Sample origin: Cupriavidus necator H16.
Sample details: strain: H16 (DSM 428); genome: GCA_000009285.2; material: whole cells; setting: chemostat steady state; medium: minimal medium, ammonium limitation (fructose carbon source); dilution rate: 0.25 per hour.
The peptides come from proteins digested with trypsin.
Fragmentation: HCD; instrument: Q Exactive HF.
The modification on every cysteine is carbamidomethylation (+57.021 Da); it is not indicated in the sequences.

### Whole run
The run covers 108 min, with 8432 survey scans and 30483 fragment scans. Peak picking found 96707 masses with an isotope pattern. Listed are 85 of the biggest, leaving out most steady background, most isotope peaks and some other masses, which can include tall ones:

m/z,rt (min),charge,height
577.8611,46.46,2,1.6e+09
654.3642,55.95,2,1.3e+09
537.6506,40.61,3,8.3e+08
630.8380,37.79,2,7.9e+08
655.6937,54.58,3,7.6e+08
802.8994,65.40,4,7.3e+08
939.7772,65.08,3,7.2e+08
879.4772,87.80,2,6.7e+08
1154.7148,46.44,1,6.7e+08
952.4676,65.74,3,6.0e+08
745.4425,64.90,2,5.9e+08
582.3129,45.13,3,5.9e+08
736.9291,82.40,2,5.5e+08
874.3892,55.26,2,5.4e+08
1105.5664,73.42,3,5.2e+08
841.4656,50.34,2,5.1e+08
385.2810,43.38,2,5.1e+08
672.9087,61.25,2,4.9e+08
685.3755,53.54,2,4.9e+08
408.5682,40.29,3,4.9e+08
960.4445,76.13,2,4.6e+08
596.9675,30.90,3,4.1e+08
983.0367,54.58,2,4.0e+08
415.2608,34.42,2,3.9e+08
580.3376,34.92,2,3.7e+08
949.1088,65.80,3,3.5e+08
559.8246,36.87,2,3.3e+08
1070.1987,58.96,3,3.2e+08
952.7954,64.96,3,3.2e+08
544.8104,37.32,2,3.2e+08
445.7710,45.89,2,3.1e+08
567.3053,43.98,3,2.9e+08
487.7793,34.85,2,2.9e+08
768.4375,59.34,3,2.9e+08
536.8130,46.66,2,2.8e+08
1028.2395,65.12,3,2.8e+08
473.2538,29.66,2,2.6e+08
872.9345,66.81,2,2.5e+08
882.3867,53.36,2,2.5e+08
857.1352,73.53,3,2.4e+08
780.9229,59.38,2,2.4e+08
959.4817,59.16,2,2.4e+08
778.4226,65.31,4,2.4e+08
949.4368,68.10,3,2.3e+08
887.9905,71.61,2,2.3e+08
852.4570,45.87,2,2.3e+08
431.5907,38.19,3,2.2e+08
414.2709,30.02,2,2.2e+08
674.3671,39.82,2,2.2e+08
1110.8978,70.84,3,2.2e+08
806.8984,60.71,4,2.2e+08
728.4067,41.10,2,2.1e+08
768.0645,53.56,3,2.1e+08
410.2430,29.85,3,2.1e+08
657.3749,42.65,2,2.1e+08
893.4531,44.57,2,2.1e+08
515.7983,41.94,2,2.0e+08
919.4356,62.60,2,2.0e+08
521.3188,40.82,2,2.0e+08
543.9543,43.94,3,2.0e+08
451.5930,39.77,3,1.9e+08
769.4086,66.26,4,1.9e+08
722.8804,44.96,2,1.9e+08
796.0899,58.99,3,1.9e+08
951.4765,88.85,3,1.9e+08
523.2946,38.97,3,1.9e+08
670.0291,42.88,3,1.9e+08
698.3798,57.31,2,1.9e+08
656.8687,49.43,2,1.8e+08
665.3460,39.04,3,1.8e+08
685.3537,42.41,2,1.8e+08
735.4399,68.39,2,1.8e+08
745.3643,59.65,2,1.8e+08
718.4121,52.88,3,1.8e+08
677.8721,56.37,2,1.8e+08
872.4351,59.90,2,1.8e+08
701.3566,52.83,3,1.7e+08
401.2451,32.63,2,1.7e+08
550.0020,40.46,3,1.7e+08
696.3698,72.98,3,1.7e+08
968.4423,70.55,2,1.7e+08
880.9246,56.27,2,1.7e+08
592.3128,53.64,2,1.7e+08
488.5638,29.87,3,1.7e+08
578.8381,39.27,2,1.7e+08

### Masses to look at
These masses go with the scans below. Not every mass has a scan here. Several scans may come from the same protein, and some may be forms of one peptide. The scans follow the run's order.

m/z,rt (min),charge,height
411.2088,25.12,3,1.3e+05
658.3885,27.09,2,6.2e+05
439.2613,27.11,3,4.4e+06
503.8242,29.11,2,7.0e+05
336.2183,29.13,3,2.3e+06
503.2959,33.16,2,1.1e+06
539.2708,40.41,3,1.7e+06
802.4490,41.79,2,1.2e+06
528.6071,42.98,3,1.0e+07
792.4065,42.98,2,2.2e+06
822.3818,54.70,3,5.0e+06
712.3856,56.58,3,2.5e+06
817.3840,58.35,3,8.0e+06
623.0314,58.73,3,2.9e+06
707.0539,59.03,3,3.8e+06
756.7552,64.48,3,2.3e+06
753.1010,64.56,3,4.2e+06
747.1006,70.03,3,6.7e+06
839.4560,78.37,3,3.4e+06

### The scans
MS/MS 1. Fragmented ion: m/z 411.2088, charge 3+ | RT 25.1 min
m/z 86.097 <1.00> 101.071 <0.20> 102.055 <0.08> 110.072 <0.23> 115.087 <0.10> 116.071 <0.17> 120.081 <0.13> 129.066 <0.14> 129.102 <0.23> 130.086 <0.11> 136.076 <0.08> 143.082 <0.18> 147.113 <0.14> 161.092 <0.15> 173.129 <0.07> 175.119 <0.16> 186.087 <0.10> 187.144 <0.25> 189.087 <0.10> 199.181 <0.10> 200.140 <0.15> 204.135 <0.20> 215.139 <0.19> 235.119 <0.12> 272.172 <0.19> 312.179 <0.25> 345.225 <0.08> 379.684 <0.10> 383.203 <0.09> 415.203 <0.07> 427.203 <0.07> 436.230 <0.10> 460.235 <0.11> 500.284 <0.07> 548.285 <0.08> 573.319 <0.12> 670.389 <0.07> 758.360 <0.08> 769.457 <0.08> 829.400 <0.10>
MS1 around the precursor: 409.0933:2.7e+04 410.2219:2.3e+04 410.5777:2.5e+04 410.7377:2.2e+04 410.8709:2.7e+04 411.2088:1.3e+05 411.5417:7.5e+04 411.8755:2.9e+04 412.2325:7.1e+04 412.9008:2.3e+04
Match: STTLAAM[Oxidation]LDHR
Match confidence: 99%
Fragment annotation: 86.097 imm L/I | 110.072 imm H | 161.092 a2 | 175.119 y1 | 189.087 b2 | 312.179 y2 | 379.684 y6++ | 383.203 y7-CH4SO++ | 415.203 y7++ | 427.203 y3 | 758.360 y6 | 829.400 y7

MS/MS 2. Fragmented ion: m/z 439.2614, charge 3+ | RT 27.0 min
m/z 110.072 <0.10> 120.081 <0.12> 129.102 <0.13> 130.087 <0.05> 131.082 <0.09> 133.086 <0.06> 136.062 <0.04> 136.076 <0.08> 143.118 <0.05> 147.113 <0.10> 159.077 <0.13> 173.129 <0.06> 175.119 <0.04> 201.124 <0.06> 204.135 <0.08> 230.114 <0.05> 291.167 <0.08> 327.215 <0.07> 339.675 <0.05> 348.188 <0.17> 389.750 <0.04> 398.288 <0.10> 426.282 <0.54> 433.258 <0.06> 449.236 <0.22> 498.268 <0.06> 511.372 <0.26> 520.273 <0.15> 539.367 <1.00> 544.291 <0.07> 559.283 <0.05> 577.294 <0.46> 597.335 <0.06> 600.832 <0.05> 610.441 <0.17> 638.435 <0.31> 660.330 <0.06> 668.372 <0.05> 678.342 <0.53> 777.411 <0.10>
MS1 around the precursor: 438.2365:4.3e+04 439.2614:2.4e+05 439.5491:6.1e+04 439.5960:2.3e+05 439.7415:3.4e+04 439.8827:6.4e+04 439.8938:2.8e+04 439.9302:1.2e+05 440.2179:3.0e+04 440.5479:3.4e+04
Match: RGLVIVTGATGSGK
Match confidence: 99%
Fragment annotation: 129.102 y1-H2O | 130.087 y1-NH3 | 131.082 internal TG-CO | 147.113 y1 | 159.077 internal TG | 173.129 internal VT-CO | 201.124 internal VT | 204.135 y2 | 230.114 internal TGA | 291.167 y3 | 327.215 b3 | 339.675 y8++ | 348.188 y4 | 389.750 b8-H2O++ | 398.288 a4 | 426.282 b4 | 433.258 prec-H2O+++ | 449.236 y5 | 511.372 a5 | 520.273 y6 | 539.367 b5 | 559.283 y7-H2O | 577.294 y7 | 610.441 a6 | 638.435 b6 | 660.330 y8-H2O | 678.342 y8 | 777.411 y9

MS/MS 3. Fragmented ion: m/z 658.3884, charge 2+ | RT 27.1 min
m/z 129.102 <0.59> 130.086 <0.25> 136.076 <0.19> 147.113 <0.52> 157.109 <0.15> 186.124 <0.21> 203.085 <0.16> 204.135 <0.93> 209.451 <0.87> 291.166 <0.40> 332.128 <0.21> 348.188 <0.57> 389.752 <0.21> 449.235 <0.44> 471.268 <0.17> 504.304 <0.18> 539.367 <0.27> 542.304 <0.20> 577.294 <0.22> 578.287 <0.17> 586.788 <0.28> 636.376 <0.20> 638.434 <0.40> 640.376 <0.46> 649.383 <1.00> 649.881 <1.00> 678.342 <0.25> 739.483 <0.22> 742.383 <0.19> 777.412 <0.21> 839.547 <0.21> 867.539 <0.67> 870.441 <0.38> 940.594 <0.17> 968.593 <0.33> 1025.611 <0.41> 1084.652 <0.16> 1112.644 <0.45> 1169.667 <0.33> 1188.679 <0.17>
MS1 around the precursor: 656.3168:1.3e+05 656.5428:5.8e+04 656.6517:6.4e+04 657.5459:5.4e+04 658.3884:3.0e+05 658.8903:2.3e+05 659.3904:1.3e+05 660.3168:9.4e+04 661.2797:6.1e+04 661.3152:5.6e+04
The same neutral mass as scan 2, at another charge and at about the same time. Shared peaks include scan 2's y1, y2, y3, y4, y5, y7, y8 and y9.
Match: RGLVIVTGATGSGK
Match confidence: 99%
Fragment annotation: 129.102 y1-H2O | 130.086 y1-NH3 | 147.113 y1 | 186.124 y2-H2O | 204.135 y2 | 291.166 y3 | 348.188 y4 | 389.752 b8-H2O++ | 449.235 y5 | 504.304 b11-H2O++ | 539.367 b5 | 577.294 y7 | 638.434 b6 | 649.383 prec-H2O++ | 649.881 prec-NH3++ | 678.342 y8 | 739.483 b7 | 777.412 y9 | 839.547 a9 | 867.539 b9 | 940.594 a10 | 968.593 b10 | 1025.611 b11 | 1084.652 a12 | 1112.644 b12 | 1169.667 b13
Likely co-fragmented peptide: MAELGAEAAPAQR, 2+, precursor 657.83. Ions: 203.085 b2 | 332.128 b3 | 471.268 y4 | 542.304 y5 | 742.383 y7 | 870.441 y9

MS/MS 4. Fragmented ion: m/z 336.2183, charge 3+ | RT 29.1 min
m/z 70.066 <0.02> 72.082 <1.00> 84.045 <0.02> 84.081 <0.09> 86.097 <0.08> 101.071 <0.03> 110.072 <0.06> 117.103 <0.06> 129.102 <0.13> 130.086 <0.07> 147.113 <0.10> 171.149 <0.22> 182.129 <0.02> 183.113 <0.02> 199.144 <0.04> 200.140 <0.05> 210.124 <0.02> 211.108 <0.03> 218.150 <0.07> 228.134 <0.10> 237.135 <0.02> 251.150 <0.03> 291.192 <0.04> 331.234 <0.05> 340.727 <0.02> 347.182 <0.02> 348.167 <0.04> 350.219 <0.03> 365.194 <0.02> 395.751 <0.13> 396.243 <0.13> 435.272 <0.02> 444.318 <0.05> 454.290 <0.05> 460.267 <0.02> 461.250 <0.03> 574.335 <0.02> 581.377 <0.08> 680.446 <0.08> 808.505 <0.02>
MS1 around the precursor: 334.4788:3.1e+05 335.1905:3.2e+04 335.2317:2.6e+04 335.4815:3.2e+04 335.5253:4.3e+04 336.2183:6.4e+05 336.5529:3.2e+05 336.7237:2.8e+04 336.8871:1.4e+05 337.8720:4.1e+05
Match: VVQVHLLAK
Match confidence: 99%
Fragment annotation: 72.082 imm V | 84.045 imm Q-NH3 | 84.081 imm K-NH3 | 86.097 imm L/I | 101.071 imm Q | 110.072 imm H | 129.102 y1-H2O | 130.086 y1-NH3 | 147.113 y1 | 171.149 a2 | 199.144 b2 | 200.140 y2-H2O | 218.150 y2 | 228.134 internal VQ | 237.135 internal VH | 251.150 internal HL | 291.192 y5++ | 331.234 y3 | 340.727 y6++ | 350.219 internal VHL | 365.194 internal QVH | 396.243 y7-NH3++ | 435.272 internal HLLA | 444.318 y4 | 454.290 y8++ | 581.377 y5 | 680.446 y6 | 808.505 y7

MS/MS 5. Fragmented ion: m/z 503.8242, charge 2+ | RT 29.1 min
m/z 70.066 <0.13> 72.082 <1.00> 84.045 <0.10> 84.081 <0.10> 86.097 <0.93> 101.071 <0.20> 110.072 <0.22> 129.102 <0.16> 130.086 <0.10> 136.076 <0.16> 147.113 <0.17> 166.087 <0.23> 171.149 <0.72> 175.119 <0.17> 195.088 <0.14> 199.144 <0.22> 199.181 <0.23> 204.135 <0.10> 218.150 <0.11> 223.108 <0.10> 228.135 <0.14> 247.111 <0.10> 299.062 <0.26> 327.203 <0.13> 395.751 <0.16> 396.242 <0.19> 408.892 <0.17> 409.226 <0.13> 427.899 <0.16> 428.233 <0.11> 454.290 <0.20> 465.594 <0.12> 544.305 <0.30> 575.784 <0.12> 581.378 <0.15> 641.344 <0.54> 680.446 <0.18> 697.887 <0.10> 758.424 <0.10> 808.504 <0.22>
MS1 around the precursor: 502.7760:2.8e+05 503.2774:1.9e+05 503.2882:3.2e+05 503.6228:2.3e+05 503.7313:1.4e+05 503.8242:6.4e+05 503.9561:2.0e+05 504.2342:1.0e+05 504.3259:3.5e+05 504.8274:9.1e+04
Same neutral mass as scan 4, in a different charge state and at about the same time. The peaks in common include that scan's b2, y1, y2, y5, y6, y7 and y8++.
Match: VVQVHLLAK
Match confidence: 99%
Fragment annotation: 72.082 imm V | 84.045 imm Q-NH3 | 84.081 imm K-NH3 | 86.097 imm L/I | 101.071 imm Q | 110.072 imm H | 129.102 y1-H2O | 130.086 y1-NH3 | 147.113 y1 | 171.149 a2 | 199.144 b2 | 218.150 y2 | 228.135 internal VQ | 327.203 b3 | 396.242 y7-NH3++ | 454.290 y8++ | 581.378 y5 | 680.446 y6 | 808.504 y7

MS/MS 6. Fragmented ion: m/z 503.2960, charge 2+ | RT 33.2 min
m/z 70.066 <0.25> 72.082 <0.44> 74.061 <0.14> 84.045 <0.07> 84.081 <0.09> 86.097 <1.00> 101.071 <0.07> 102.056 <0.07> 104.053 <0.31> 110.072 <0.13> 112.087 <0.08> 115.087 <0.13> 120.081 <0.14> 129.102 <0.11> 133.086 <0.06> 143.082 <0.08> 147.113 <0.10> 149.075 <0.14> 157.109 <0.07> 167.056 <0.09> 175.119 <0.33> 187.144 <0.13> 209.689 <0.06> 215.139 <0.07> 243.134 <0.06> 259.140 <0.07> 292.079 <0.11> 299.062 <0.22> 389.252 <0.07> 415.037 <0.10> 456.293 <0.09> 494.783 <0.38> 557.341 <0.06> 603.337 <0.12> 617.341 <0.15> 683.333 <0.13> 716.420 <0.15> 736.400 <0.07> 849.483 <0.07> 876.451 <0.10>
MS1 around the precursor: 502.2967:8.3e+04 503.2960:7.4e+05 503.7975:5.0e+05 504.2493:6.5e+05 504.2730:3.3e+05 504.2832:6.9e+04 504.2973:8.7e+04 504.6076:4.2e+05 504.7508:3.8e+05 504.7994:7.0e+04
Match: RLAFELTR
Match confidence: 99%
Fragment annotation: 74.061 imm T | 84.045 imm E-H2O | 86.097 imm L/I | 102.056 imm E | 112.087 imm R-NH3 | 120.081 imm F | 157.109 y1-H2O | 175.119 y1 | 259.140 y2-NH3 | 389.252 y3 | 494.783 prec-NH3++ | 617.341 b5 | 736.400 y6 | 849.483 y7

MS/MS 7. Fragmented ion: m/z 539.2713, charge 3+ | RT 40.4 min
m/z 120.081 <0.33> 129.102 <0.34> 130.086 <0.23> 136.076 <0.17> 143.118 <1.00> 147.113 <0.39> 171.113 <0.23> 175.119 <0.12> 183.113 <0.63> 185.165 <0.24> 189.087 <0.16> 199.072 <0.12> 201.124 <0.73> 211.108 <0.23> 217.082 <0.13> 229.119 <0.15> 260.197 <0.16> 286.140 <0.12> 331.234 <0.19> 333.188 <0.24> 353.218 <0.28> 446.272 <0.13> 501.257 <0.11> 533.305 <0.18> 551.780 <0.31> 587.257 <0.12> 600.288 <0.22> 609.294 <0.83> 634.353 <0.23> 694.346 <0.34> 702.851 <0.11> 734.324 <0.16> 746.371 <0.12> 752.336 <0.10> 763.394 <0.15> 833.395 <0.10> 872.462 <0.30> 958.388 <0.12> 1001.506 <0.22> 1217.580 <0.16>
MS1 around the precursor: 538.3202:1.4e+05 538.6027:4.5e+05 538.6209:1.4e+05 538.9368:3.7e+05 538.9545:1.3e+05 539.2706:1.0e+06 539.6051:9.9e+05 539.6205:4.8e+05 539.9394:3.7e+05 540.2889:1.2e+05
Match: EVGIDTESW[Dioxidation]HVALK
Match confidence: 85%
Fragment annotation: 129.102 y1-H2O | 130.086 y1-NH3 | 143.118 internal GI-CO | 147.113 y1 | 171.113 internal GI | 189.087 internal DT-CO | 199.072 internal DT-H2O | 201.124 a2 | 211.108 b2-H2O | 217.082 internal DT | 229.119 b2 | 260.197 y2 | 286.140 b3 | 331.234 y3 | 501.257 y8++ | 551.780 y9++ | 600.288 y10-H2O++ | 609.294 y10++ | 694.346 y12++ | 872.462 y7 | 1001.506 y8 | 1217.580 y10

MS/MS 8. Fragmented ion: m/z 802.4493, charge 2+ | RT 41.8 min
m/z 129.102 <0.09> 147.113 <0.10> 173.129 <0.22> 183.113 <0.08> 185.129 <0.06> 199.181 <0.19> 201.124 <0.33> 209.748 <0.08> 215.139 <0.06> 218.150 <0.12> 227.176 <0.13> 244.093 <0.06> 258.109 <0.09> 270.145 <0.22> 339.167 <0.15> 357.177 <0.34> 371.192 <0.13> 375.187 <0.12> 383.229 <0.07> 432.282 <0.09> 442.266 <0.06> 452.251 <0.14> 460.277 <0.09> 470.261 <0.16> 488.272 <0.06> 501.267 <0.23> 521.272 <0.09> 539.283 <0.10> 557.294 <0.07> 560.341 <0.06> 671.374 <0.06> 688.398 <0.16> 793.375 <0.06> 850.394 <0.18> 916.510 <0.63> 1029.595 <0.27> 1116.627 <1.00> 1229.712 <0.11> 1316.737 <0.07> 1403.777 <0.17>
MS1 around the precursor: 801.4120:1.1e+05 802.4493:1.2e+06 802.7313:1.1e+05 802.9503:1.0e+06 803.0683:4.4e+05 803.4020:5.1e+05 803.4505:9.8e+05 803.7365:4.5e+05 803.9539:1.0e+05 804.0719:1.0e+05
Match: VTSSISIIDQQTLAK
Match confidence: 99%
Fragment annotation: 129.102 y1-H2O | 147.113 y1 | 173.129 a2 | 183.113 b2-H2O | 185.129 internal LA | 199.181 internal II-CO | 201.124 b2 | 215.139 internal TL | 218.150 y2 | 227.176 internal II | 244.093 internal DQ | 270.145 b3-H2O | 357.177 b4-H2O | 375.187 b4 | 432.282 y4 | 460.277 a5 | 470.261 b5-H2O | 488.272 b5 | 557.294 b6-H2O | 560.341 y5 | 671.374 y6-NH3 | 1029.595 y9 | 1116.627 y10 | 1229.712 y11 | 1316.737 y12 | 1403.777 y13

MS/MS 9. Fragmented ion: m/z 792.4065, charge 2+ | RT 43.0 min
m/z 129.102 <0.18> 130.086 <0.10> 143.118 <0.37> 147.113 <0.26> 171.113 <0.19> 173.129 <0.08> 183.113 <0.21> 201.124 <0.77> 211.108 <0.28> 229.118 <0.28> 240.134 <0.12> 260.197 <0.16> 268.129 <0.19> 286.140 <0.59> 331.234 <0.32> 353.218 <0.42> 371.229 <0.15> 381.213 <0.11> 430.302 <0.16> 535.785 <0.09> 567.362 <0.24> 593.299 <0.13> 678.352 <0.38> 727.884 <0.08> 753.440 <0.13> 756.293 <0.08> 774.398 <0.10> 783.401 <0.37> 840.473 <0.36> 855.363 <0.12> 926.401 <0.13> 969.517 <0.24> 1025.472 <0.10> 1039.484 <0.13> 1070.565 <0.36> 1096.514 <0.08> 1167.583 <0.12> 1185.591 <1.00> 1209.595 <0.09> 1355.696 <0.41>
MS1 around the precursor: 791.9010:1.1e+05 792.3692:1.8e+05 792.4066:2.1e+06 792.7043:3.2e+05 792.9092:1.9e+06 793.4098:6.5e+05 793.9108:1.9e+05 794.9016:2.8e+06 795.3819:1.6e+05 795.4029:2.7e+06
Compared with scan 7, the neutral mass is about 31.99 Da lighter. The peaks in common include scan 7's b2, b3, y1, y2 and y3. Moved by the same mass, divided by the ion's charge: scan 7's y7 to 840.473, y8 to 969.517, y9++ to 535.785, y10 to 1185.591, y10++ to 593.299.
Match: EVGIDTESWHVALK
Match confidence: 99%
Fragment annotation: 129.102 y1-H2O | 130.086 y1-NH3 | 143.118 internal GI-CO | 147.113 y1 | 171.113 internal GI | 201.124 a2 | 211.108 b2-H2O | 229.118 b2 | 260.197 y2 | 268.129 b3-H2O | 286.140 b3 | 331.234 y3 | 381.213 b4-H2O | 430.302 y4 | 535.785 y9++ | 567.362 y5 | 593.299 y10++ | 678.352 y12++ | 727.884 y13++ | 753.440 y6 | 783.401 prec-H2O++ | 840.473 y7 | 969.517 y8 | 1070.565 y9 | 1167.583 y10-H2O | 1185.591 y10 | 1355.696 y12

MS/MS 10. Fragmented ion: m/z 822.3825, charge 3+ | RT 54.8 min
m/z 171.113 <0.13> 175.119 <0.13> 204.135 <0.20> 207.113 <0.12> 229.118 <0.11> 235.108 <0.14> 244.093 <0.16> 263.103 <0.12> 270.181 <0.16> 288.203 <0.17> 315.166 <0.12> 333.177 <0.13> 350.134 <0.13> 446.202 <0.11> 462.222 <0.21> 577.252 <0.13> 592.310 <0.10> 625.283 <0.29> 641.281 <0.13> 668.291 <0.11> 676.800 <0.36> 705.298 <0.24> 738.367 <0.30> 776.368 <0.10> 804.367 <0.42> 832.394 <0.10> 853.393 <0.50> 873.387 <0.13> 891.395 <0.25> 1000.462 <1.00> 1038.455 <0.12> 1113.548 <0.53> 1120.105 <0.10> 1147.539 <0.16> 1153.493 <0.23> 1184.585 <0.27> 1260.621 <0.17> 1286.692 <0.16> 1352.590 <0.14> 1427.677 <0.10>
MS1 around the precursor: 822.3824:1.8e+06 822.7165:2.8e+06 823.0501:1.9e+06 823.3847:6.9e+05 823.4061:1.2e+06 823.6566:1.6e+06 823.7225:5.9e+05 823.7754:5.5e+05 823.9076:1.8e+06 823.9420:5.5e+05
Match: SREQGM[Oxidation]VSFDQALFDLYEEGK
Match confidence: 99%
Fragment annotation: 204.135 y2 | 207.113 internal SF-CO | 229.118 internal DL | 235.108 internal SF | 244.093 internal DQ | 263.103 internal FD | 315.166 y3-H2O | 333.177 y3 | 350.134 internal SFD | 446.202 b8++ | 462.222 y4 | 577.252 b10++ | 625.283 y5 | 641.281 b11++ | 668.291 b12-NH3++ | 676.800 b12++ | 705.298 b6 | 738.367 y6 | 776.368 a7 | 804.367 b7 | 853.393 y7 | 873.387 b8-H2O | 891.395 b8 | 1000.462 y8 | 1113.548 y9 | 1153.493 b10 | 1184.585 y10 | 1352.590 b12 | 1427.677 y12

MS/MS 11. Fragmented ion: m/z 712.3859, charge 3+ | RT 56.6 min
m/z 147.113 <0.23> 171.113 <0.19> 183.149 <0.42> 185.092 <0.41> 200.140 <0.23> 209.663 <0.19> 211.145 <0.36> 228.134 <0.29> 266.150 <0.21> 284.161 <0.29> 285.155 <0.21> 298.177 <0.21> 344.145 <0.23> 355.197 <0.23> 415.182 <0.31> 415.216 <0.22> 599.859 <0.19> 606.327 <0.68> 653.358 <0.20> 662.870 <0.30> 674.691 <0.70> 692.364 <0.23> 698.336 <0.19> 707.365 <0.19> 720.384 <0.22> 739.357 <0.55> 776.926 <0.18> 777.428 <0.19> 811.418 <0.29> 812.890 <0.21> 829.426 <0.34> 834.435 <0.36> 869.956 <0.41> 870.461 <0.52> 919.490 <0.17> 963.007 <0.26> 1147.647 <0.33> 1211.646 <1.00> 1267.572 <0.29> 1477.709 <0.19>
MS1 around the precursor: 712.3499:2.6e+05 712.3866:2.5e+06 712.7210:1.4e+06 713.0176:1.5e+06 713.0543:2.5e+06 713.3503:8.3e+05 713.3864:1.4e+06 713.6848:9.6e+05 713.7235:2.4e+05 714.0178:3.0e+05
Match: IPSVADLDLPATLHEVVM[Oxidation]AK
Match confidence: 99%
Fragment annotation: 147.113 y1 | 171.113 internal VA | 183.149 a2 | 185.092 internal PS | 200.140 y2-H2O | 211.145 b2 | 266.150 internal PSV-H2O | 284.161 internal PSV | 298.177 b3 | 344.145 internal DLD | 355.197 internal PSVA | 415.182 internal ADLD | 415.216 y7++ | 606.327 y11++ | 662.870 y12++ | 674.691 y19+++ | 692.364 y6 | 720.384 y13++ | 776.926 y14++ | 777.428 y14++ isotope | 811.418 b8 | 829.426 y7 | 834.435 y15++ | 869.956 y16++ | 870.461 y16++ isotope | 919.490 y17++ | 963.007 y18++ | 1147.647 y11-CH4SO | 1211.646 y11

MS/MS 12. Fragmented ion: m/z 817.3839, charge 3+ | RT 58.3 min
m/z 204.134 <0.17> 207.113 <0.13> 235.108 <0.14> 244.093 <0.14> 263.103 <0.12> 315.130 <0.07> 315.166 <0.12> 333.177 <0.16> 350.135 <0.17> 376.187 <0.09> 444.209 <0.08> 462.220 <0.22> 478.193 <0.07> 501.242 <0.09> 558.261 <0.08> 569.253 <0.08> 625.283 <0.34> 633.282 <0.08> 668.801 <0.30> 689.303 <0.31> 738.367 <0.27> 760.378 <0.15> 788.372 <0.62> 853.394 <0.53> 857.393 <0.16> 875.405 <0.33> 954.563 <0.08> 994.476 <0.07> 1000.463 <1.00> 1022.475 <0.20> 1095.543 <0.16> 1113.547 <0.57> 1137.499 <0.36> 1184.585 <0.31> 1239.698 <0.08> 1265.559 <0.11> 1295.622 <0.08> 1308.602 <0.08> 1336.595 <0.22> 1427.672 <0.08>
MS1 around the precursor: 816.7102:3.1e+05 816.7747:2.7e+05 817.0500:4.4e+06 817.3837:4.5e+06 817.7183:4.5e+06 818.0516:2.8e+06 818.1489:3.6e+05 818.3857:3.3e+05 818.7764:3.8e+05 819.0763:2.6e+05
Match: SREQGMVSFDQALFDLYEEGK picked at isotope +1
Match confidence: 99%
Fragment annotation: 204.134 y2 | 207.113 internal SF-CO | 235.108 internal SF | 244.093 internal DQ | 263.103 internal FD | 315.130 internal EQG | 315.166 y3-H2O | 333.177 y3 | 350.135 internal SFD | 376.187 internal LFD | 444.209 y4-H2O | 462.220 y4 | 478.193 internal SFDQ | 501.242 b4 | 558.261 b5 | 569.253 b10++ | 625.283 y5 | 633.282 b11++ | 668.801 b12++ | 689.303 b6 | 738.367 y6 | 760.378 a7 | 788.372 b7 | 853.394 y7 | 857.393 b8-H2O | 875.405 b8 | 994.476 a9 | 1000.463 y8 | 1022.475 b9 | 1095.543 y9-H2O | 1113.547 y9 | 1137.499 b10 | 1184.585 y10 | 1265.559 b11 | 1295.622 y11-NH3 | 1308.602 a12 | 1336.595 b12 | 1427.672 y12

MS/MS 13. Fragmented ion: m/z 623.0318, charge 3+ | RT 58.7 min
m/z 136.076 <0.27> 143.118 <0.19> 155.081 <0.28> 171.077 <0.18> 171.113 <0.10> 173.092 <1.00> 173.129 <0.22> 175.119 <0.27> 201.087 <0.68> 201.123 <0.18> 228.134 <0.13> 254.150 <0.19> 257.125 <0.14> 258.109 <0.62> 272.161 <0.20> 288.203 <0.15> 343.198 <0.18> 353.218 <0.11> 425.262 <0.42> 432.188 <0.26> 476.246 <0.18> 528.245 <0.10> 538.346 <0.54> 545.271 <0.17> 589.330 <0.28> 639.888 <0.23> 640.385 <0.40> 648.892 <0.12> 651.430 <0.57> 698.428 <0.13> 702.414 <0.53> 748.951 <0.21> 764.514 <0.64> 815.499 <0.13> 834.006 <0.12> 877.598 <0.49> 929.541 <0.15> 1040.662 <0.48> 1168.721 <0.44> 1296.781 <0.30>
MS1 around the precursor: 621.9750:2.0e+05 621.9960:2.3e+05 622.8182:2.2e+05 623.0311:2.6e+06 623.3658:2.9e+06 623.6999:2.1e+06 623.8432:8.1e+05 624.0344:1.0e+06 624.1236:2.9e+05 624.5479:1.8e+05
Match: AEGLTVQQYLLLLHIR
Match confidence: 99%
Fragment annotation: 136.076 imm Y | 143.118 internal GL-CO | 171.113 internal GL | 173.092 a2 | 173.129 internal TV-CO | 175.119 y1 | 201.087 b2 | 201.123 internal TV | 228.134 internal VQ | 254.150 internal GLT-H2O | 257.125 internal QQ | 258.109 b3 | 272.161 internal GLT | 288.203 y2 | 425.262 y3 | 538.346 y4 | 640.385 y10-NH3++ | 648.892 y10++ | 651.430 y5 | 698.428 y11++ | 748.951 y12++ | 764.514 y6 | 834.006 y14++ | 877.598 y7 | 1040.662 y8 | 1168.721 y9 | 1296.781 y10

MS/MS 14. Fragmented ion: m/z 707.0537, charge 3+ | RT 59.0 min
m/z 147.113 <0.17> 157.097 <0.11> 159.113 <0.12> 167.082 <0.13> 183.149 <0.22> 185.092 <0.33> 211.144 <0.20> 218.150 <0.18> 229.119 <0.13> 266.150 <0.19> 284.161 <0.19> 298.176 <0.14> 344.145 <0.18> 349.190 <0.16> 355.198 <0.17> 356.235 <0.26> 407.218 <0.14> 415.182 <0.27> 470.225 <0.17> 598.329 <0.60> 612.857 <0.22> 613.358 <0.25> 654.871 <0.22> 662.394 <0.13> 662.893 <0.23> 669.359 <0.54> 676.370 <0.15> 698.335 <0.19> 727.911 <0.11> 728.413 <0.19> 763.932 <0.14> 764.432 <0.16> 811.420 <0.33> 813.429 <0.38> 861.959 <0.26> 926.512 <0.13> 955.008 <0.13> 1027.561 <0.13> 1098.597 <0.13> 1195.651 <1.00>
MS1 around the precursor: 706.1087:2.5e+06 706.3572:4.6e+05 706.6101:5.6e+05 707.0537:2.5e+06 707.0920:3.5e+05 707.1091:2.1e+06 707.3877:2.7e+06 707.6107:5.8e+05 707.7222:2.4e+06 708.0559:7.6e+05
Compared with scan 11, this peptide measures about 16.00 Da lighter. The peaks in common include scan 11's b2, b3, b8 and y1. Shifted by that mass, divided by the ion's charge: scan 11's y6 to 676.370, y7 to 813.429, y7++ to 407.218, y11 to 1195.651, y11++ to 598.329.
Match: IPSVADLDLPATLHEVVMAK
Match confidence: 99%
Fragment annotation: 147.113 y1 | 157.097 internal PS-CO | 167.082 internal PS-H2O | 183.149 a2 | 185.092 internal PS | 211.144 b2 | 218.150 y2 | 229.119 internal DL | 266.150 internal PSV-H2O | 284.161 internal PSV | 298.176 b3 | 344.145 internal DLD | 349.190 y3 | 355.198 internal PSVA | 407.218 y7++ | 415.182 internal ADLD | 470.225 internal PSVAD | 598.329 y11++ | 654.871 y12++ | 669.359 y19+++ | 676.370 y6 | 811.420 b8 | 813.429 y7 | 861.959 y16++ | 926.512 y8 | 955.008 y18++ | 1027.561 y9 | 1098.597 y10 | 1195.651 y11

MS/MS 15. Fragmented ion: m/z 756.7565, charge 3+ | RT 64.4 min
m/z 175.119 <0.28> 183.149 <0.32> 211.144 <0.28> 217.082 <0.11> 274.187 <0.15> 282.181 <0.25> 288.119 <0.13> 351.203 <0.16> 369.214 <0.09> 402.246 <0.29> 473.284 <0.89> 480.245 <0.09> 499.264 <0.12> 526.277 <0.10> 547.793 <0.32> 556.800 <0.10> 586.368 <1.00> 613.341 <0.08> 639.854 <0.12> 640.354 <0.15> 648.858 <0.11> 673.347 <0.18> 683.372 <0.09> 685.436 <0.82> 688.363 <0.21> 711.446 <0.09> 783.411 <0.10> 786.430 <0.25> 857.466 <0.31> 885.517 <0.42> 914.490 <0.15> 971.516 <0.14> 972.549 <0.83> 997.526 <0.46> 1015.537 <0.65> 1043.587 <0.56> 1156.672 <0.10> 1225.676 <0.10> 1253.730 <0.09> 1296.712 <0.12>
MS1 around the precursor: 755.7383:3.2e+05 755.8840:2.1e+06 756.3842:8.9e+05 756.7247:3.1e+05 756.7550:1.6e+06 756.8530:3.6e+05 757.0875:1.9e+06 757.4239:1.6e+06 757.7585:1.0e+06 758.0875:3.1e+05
Match: GFLAHFLAGTPLASEAVLAQVR
Match confidence: 99%
Fragment annotation: 175.119 y1 | 183.149 internal PL-CO | 211.144 internal PL | 217.082 internal SE | 274.187 y2 | 282.181 internal PLA | 288.119 internal ASE | 369.214 internal GTPL | 402.246 y3 | 473.284 y4 | 499.264 b10-H2O++ | 526.277 b5 | 547.793 b11-H2O++ | 556.800 b11++ | 586.368 y5 | 613.341 b12++ | 639.854 b13-H2O++ | 640.354 b13-H2O++ isotope | 648.858 b13++ | 673.347 b6 | 683.372 b14-H2O++ | 685.436 y6 | 783.411 b16-H2O++ | 786.430 b7 | 857.466 b8 | 885.517 y8 | 914.490 b9 | 972.549 y9 | 997.526 b10-H2O | 1015.537 b10 | 1043.587 y10 | 1156.672 y11 | 1225.676 b12 | 1253.730 y12 | 1296.712 b13

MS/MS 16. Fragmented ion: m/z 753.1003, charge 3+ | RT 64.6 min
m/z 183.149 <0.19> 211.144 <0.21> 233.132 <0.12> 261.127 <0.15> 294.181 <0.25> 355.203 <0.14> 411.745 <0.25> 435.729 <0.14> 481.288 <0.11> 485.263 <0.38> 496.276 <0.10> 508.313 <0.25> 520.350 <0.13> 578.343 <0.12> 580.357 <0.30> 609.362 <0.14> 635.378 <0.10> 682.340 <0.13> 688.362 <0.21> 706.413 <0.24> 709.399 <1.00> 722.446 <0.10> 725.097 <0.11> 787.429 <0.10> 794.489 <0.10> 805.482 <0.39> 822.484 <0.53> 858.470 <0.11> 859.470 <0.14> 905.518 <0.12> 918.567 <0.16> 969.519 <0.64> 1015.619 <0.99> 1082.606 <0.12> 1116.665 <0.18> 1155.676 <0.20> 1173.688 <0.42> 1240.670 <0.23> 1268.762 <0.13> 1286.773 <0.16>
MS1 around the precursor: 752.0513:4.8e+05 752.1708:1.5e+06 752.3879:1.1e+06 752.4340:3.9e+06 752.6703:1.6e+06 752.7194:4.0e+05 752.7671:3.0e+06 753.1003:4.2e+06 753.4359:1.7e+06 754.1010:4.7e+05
Match: GRVPAVEIM[Oxidation]IGTPLVADLIFK picked at isotope +2
Match confidence: 99%
Fragment annotation: 183.149 internal PL-CO | 211.144 internal PL | 233.132 internal IM[Oxidation]-CO | 261.127 internal IM[Oxidation] | 294.181 y2 | 355.203 b7++ | 411.745 b8++ | 481.288 b5 | 485.263 b9++ | 496.276 internal PLVAD | 508.313 y9++ | 520.350 y4 | 578.343 y11-H2O++ | 580.357 b6 | 609.362 internal PLVADL | 635.378 y5 | 706.413 y6 | 709.399 b7 | 794.489 a8 | 805.482 y7 | 822.484 b8 | 859.470 b17-H2O++ | 905.518 b9-CH4SO | 918.567 y8 | 969.519 b9 | 1015.619 y9 | 1082.606 b10 | 1116.665 y10 | 1155.676 y11-H2O | 1173.688 y11 | 1240.670 b12 | 1268.762 y12-H2O | 1286.773 y12

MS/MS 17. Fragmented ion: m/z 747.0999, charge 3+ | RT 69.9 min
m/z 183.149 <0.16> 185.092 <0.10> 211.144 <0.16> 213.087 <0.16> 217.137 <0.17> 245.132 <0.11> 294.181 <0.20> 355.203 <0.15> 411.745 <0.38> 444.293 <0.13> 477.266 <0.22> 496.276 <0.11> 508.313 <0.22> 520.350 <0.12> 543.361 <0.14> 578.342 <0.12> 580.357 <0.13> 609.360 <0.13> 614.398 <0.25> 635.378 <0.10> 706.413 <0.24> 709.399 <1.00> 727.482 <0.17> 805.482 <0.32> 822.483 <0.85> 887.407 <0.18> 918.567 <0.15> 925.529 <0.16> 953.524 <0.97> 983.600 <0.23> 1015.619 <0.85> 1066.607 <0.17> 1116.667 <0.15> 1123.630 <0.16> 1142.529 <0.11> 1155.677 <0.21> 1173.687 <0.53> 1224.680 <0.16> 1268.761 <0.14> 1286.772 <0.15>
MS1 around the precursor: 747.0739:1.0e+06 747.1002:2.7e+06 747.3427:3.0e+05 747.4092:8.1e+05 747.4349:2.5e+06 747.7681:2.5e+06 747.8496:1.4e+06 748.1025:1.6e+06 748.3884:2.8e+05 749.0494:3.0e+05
Match: GRVPAVEIMIGTPLVADLIFK
Match confidence: 99%
Fragment annotation: 183.149 internal PL-CO | 211.144 internal PL | 294.181 y2 | 355.203 b7++ | 411.745 b8++ | 477.266 b9++ | 496.276 internal PLVAD | 508.313 y9++ | 520.350 y4 | 578.342 y11-H2O++ | 580.357 b6 | 609.360 internal PLVADL | 635.378 y5 | 706.413 y6 | 709.399 b7 | 805.482 y7 | 822.483 b8 | 918.567 y8 | 925.529 a9 | 953.524 b9 | 1015.619 y9 | 1066.607 b10 | 1116.667 y10 | 1123.630 b11 | 1155.677 y11-H2O | 1173.687 y11 | 1224.680 b12 | 1268.761 y12-H2O | 1286.772 y12
Likely co-fragmented peptide: MLSGPWGGDLQIGAQLAVGLVR, 3+, precursor 746.74. Ions: 245.132 b2 | 444.293 y4 | 543.361 y5 | 614.398 y6 | 727.482 y7 | 983.600 y10 | 1142.529 b11

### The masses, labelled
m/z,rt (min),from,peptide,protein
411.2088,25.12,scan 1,STTLAAM[Oxidation]LDHR,pilU
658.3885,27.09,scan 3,RGLVIVTGATGSGK,pilU
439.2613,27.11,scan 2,RGLVIVTGATGSGK,pilU
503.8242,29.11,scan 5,VVQVHLLAK,MarR family transcriptional regulator (Q0K4V1)
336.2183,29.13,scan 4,VVQVHLLAK,MarR family transcriptional regulator (Q0K4V1)
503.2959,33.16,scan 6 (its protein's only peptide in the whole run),RLAFELTR,Arsenate reductase ArsC (Q0K9P7) (rests on one peptide)
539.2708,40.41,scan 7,EVGIDTESW[Dioxidation]HVALK,pilU
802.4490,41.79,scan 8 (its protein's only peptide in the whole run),VTSSISIIDQQTLAK,Cytochrome d1 heme domain (Q0K984) (rests on one peptide)
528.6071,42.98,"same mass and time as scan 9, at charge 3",EVGIDTESWHVALK,pilU
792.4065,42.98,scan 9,EVGIDTESWHVALK,pilU
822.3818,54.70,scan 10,SREQGM[Oxidation]VSFDQALFDLYEEGK,pilU
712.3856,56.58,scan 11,IPSVADLDLPATLHEVVM[Oxidation]AK,pilU
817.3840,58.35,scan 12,SREQGMVSFDQALFDLYEEGK picked at isotope +1,pilU
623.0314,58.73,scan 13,AEGLTVQQYLLLLHIR,MarR family transcriptional regulator (Q0K4V1)
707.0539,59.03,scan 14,IPSVADLDLPATLHEVVMAK,pilU
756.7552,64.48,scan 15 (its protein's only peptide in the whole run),GFLAHFLAGTPLASEAVLAQVR,Hydrolase (Q0KB23) (rests on one peptide)
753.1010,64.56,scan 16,GRVPAVEIM[Oxidation]IGTPLVADLIFK picked at isotope +2,pilU
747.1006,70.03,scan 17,GRVPAVEIMIGTPLVADLIFK,pilU
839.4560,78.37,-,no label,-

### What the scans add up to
- Scans 1, 2, 3, 7, 9, 10, 11, 12, 14, 16 and 17: 6 peptides of PilT/PilU family type 4a pilus ATPase (pilU, Q0K743). These scans cover residues 111-155, 185-198, 284-304 and 317-337 of its 379 residues.
- Scans 4, 5 and 13: 2 peptides of MarR family transcriptional regulator (H16_B0172, Q0K4V1). These scans cover residues 42-57 and 105-113 of its 152 residues.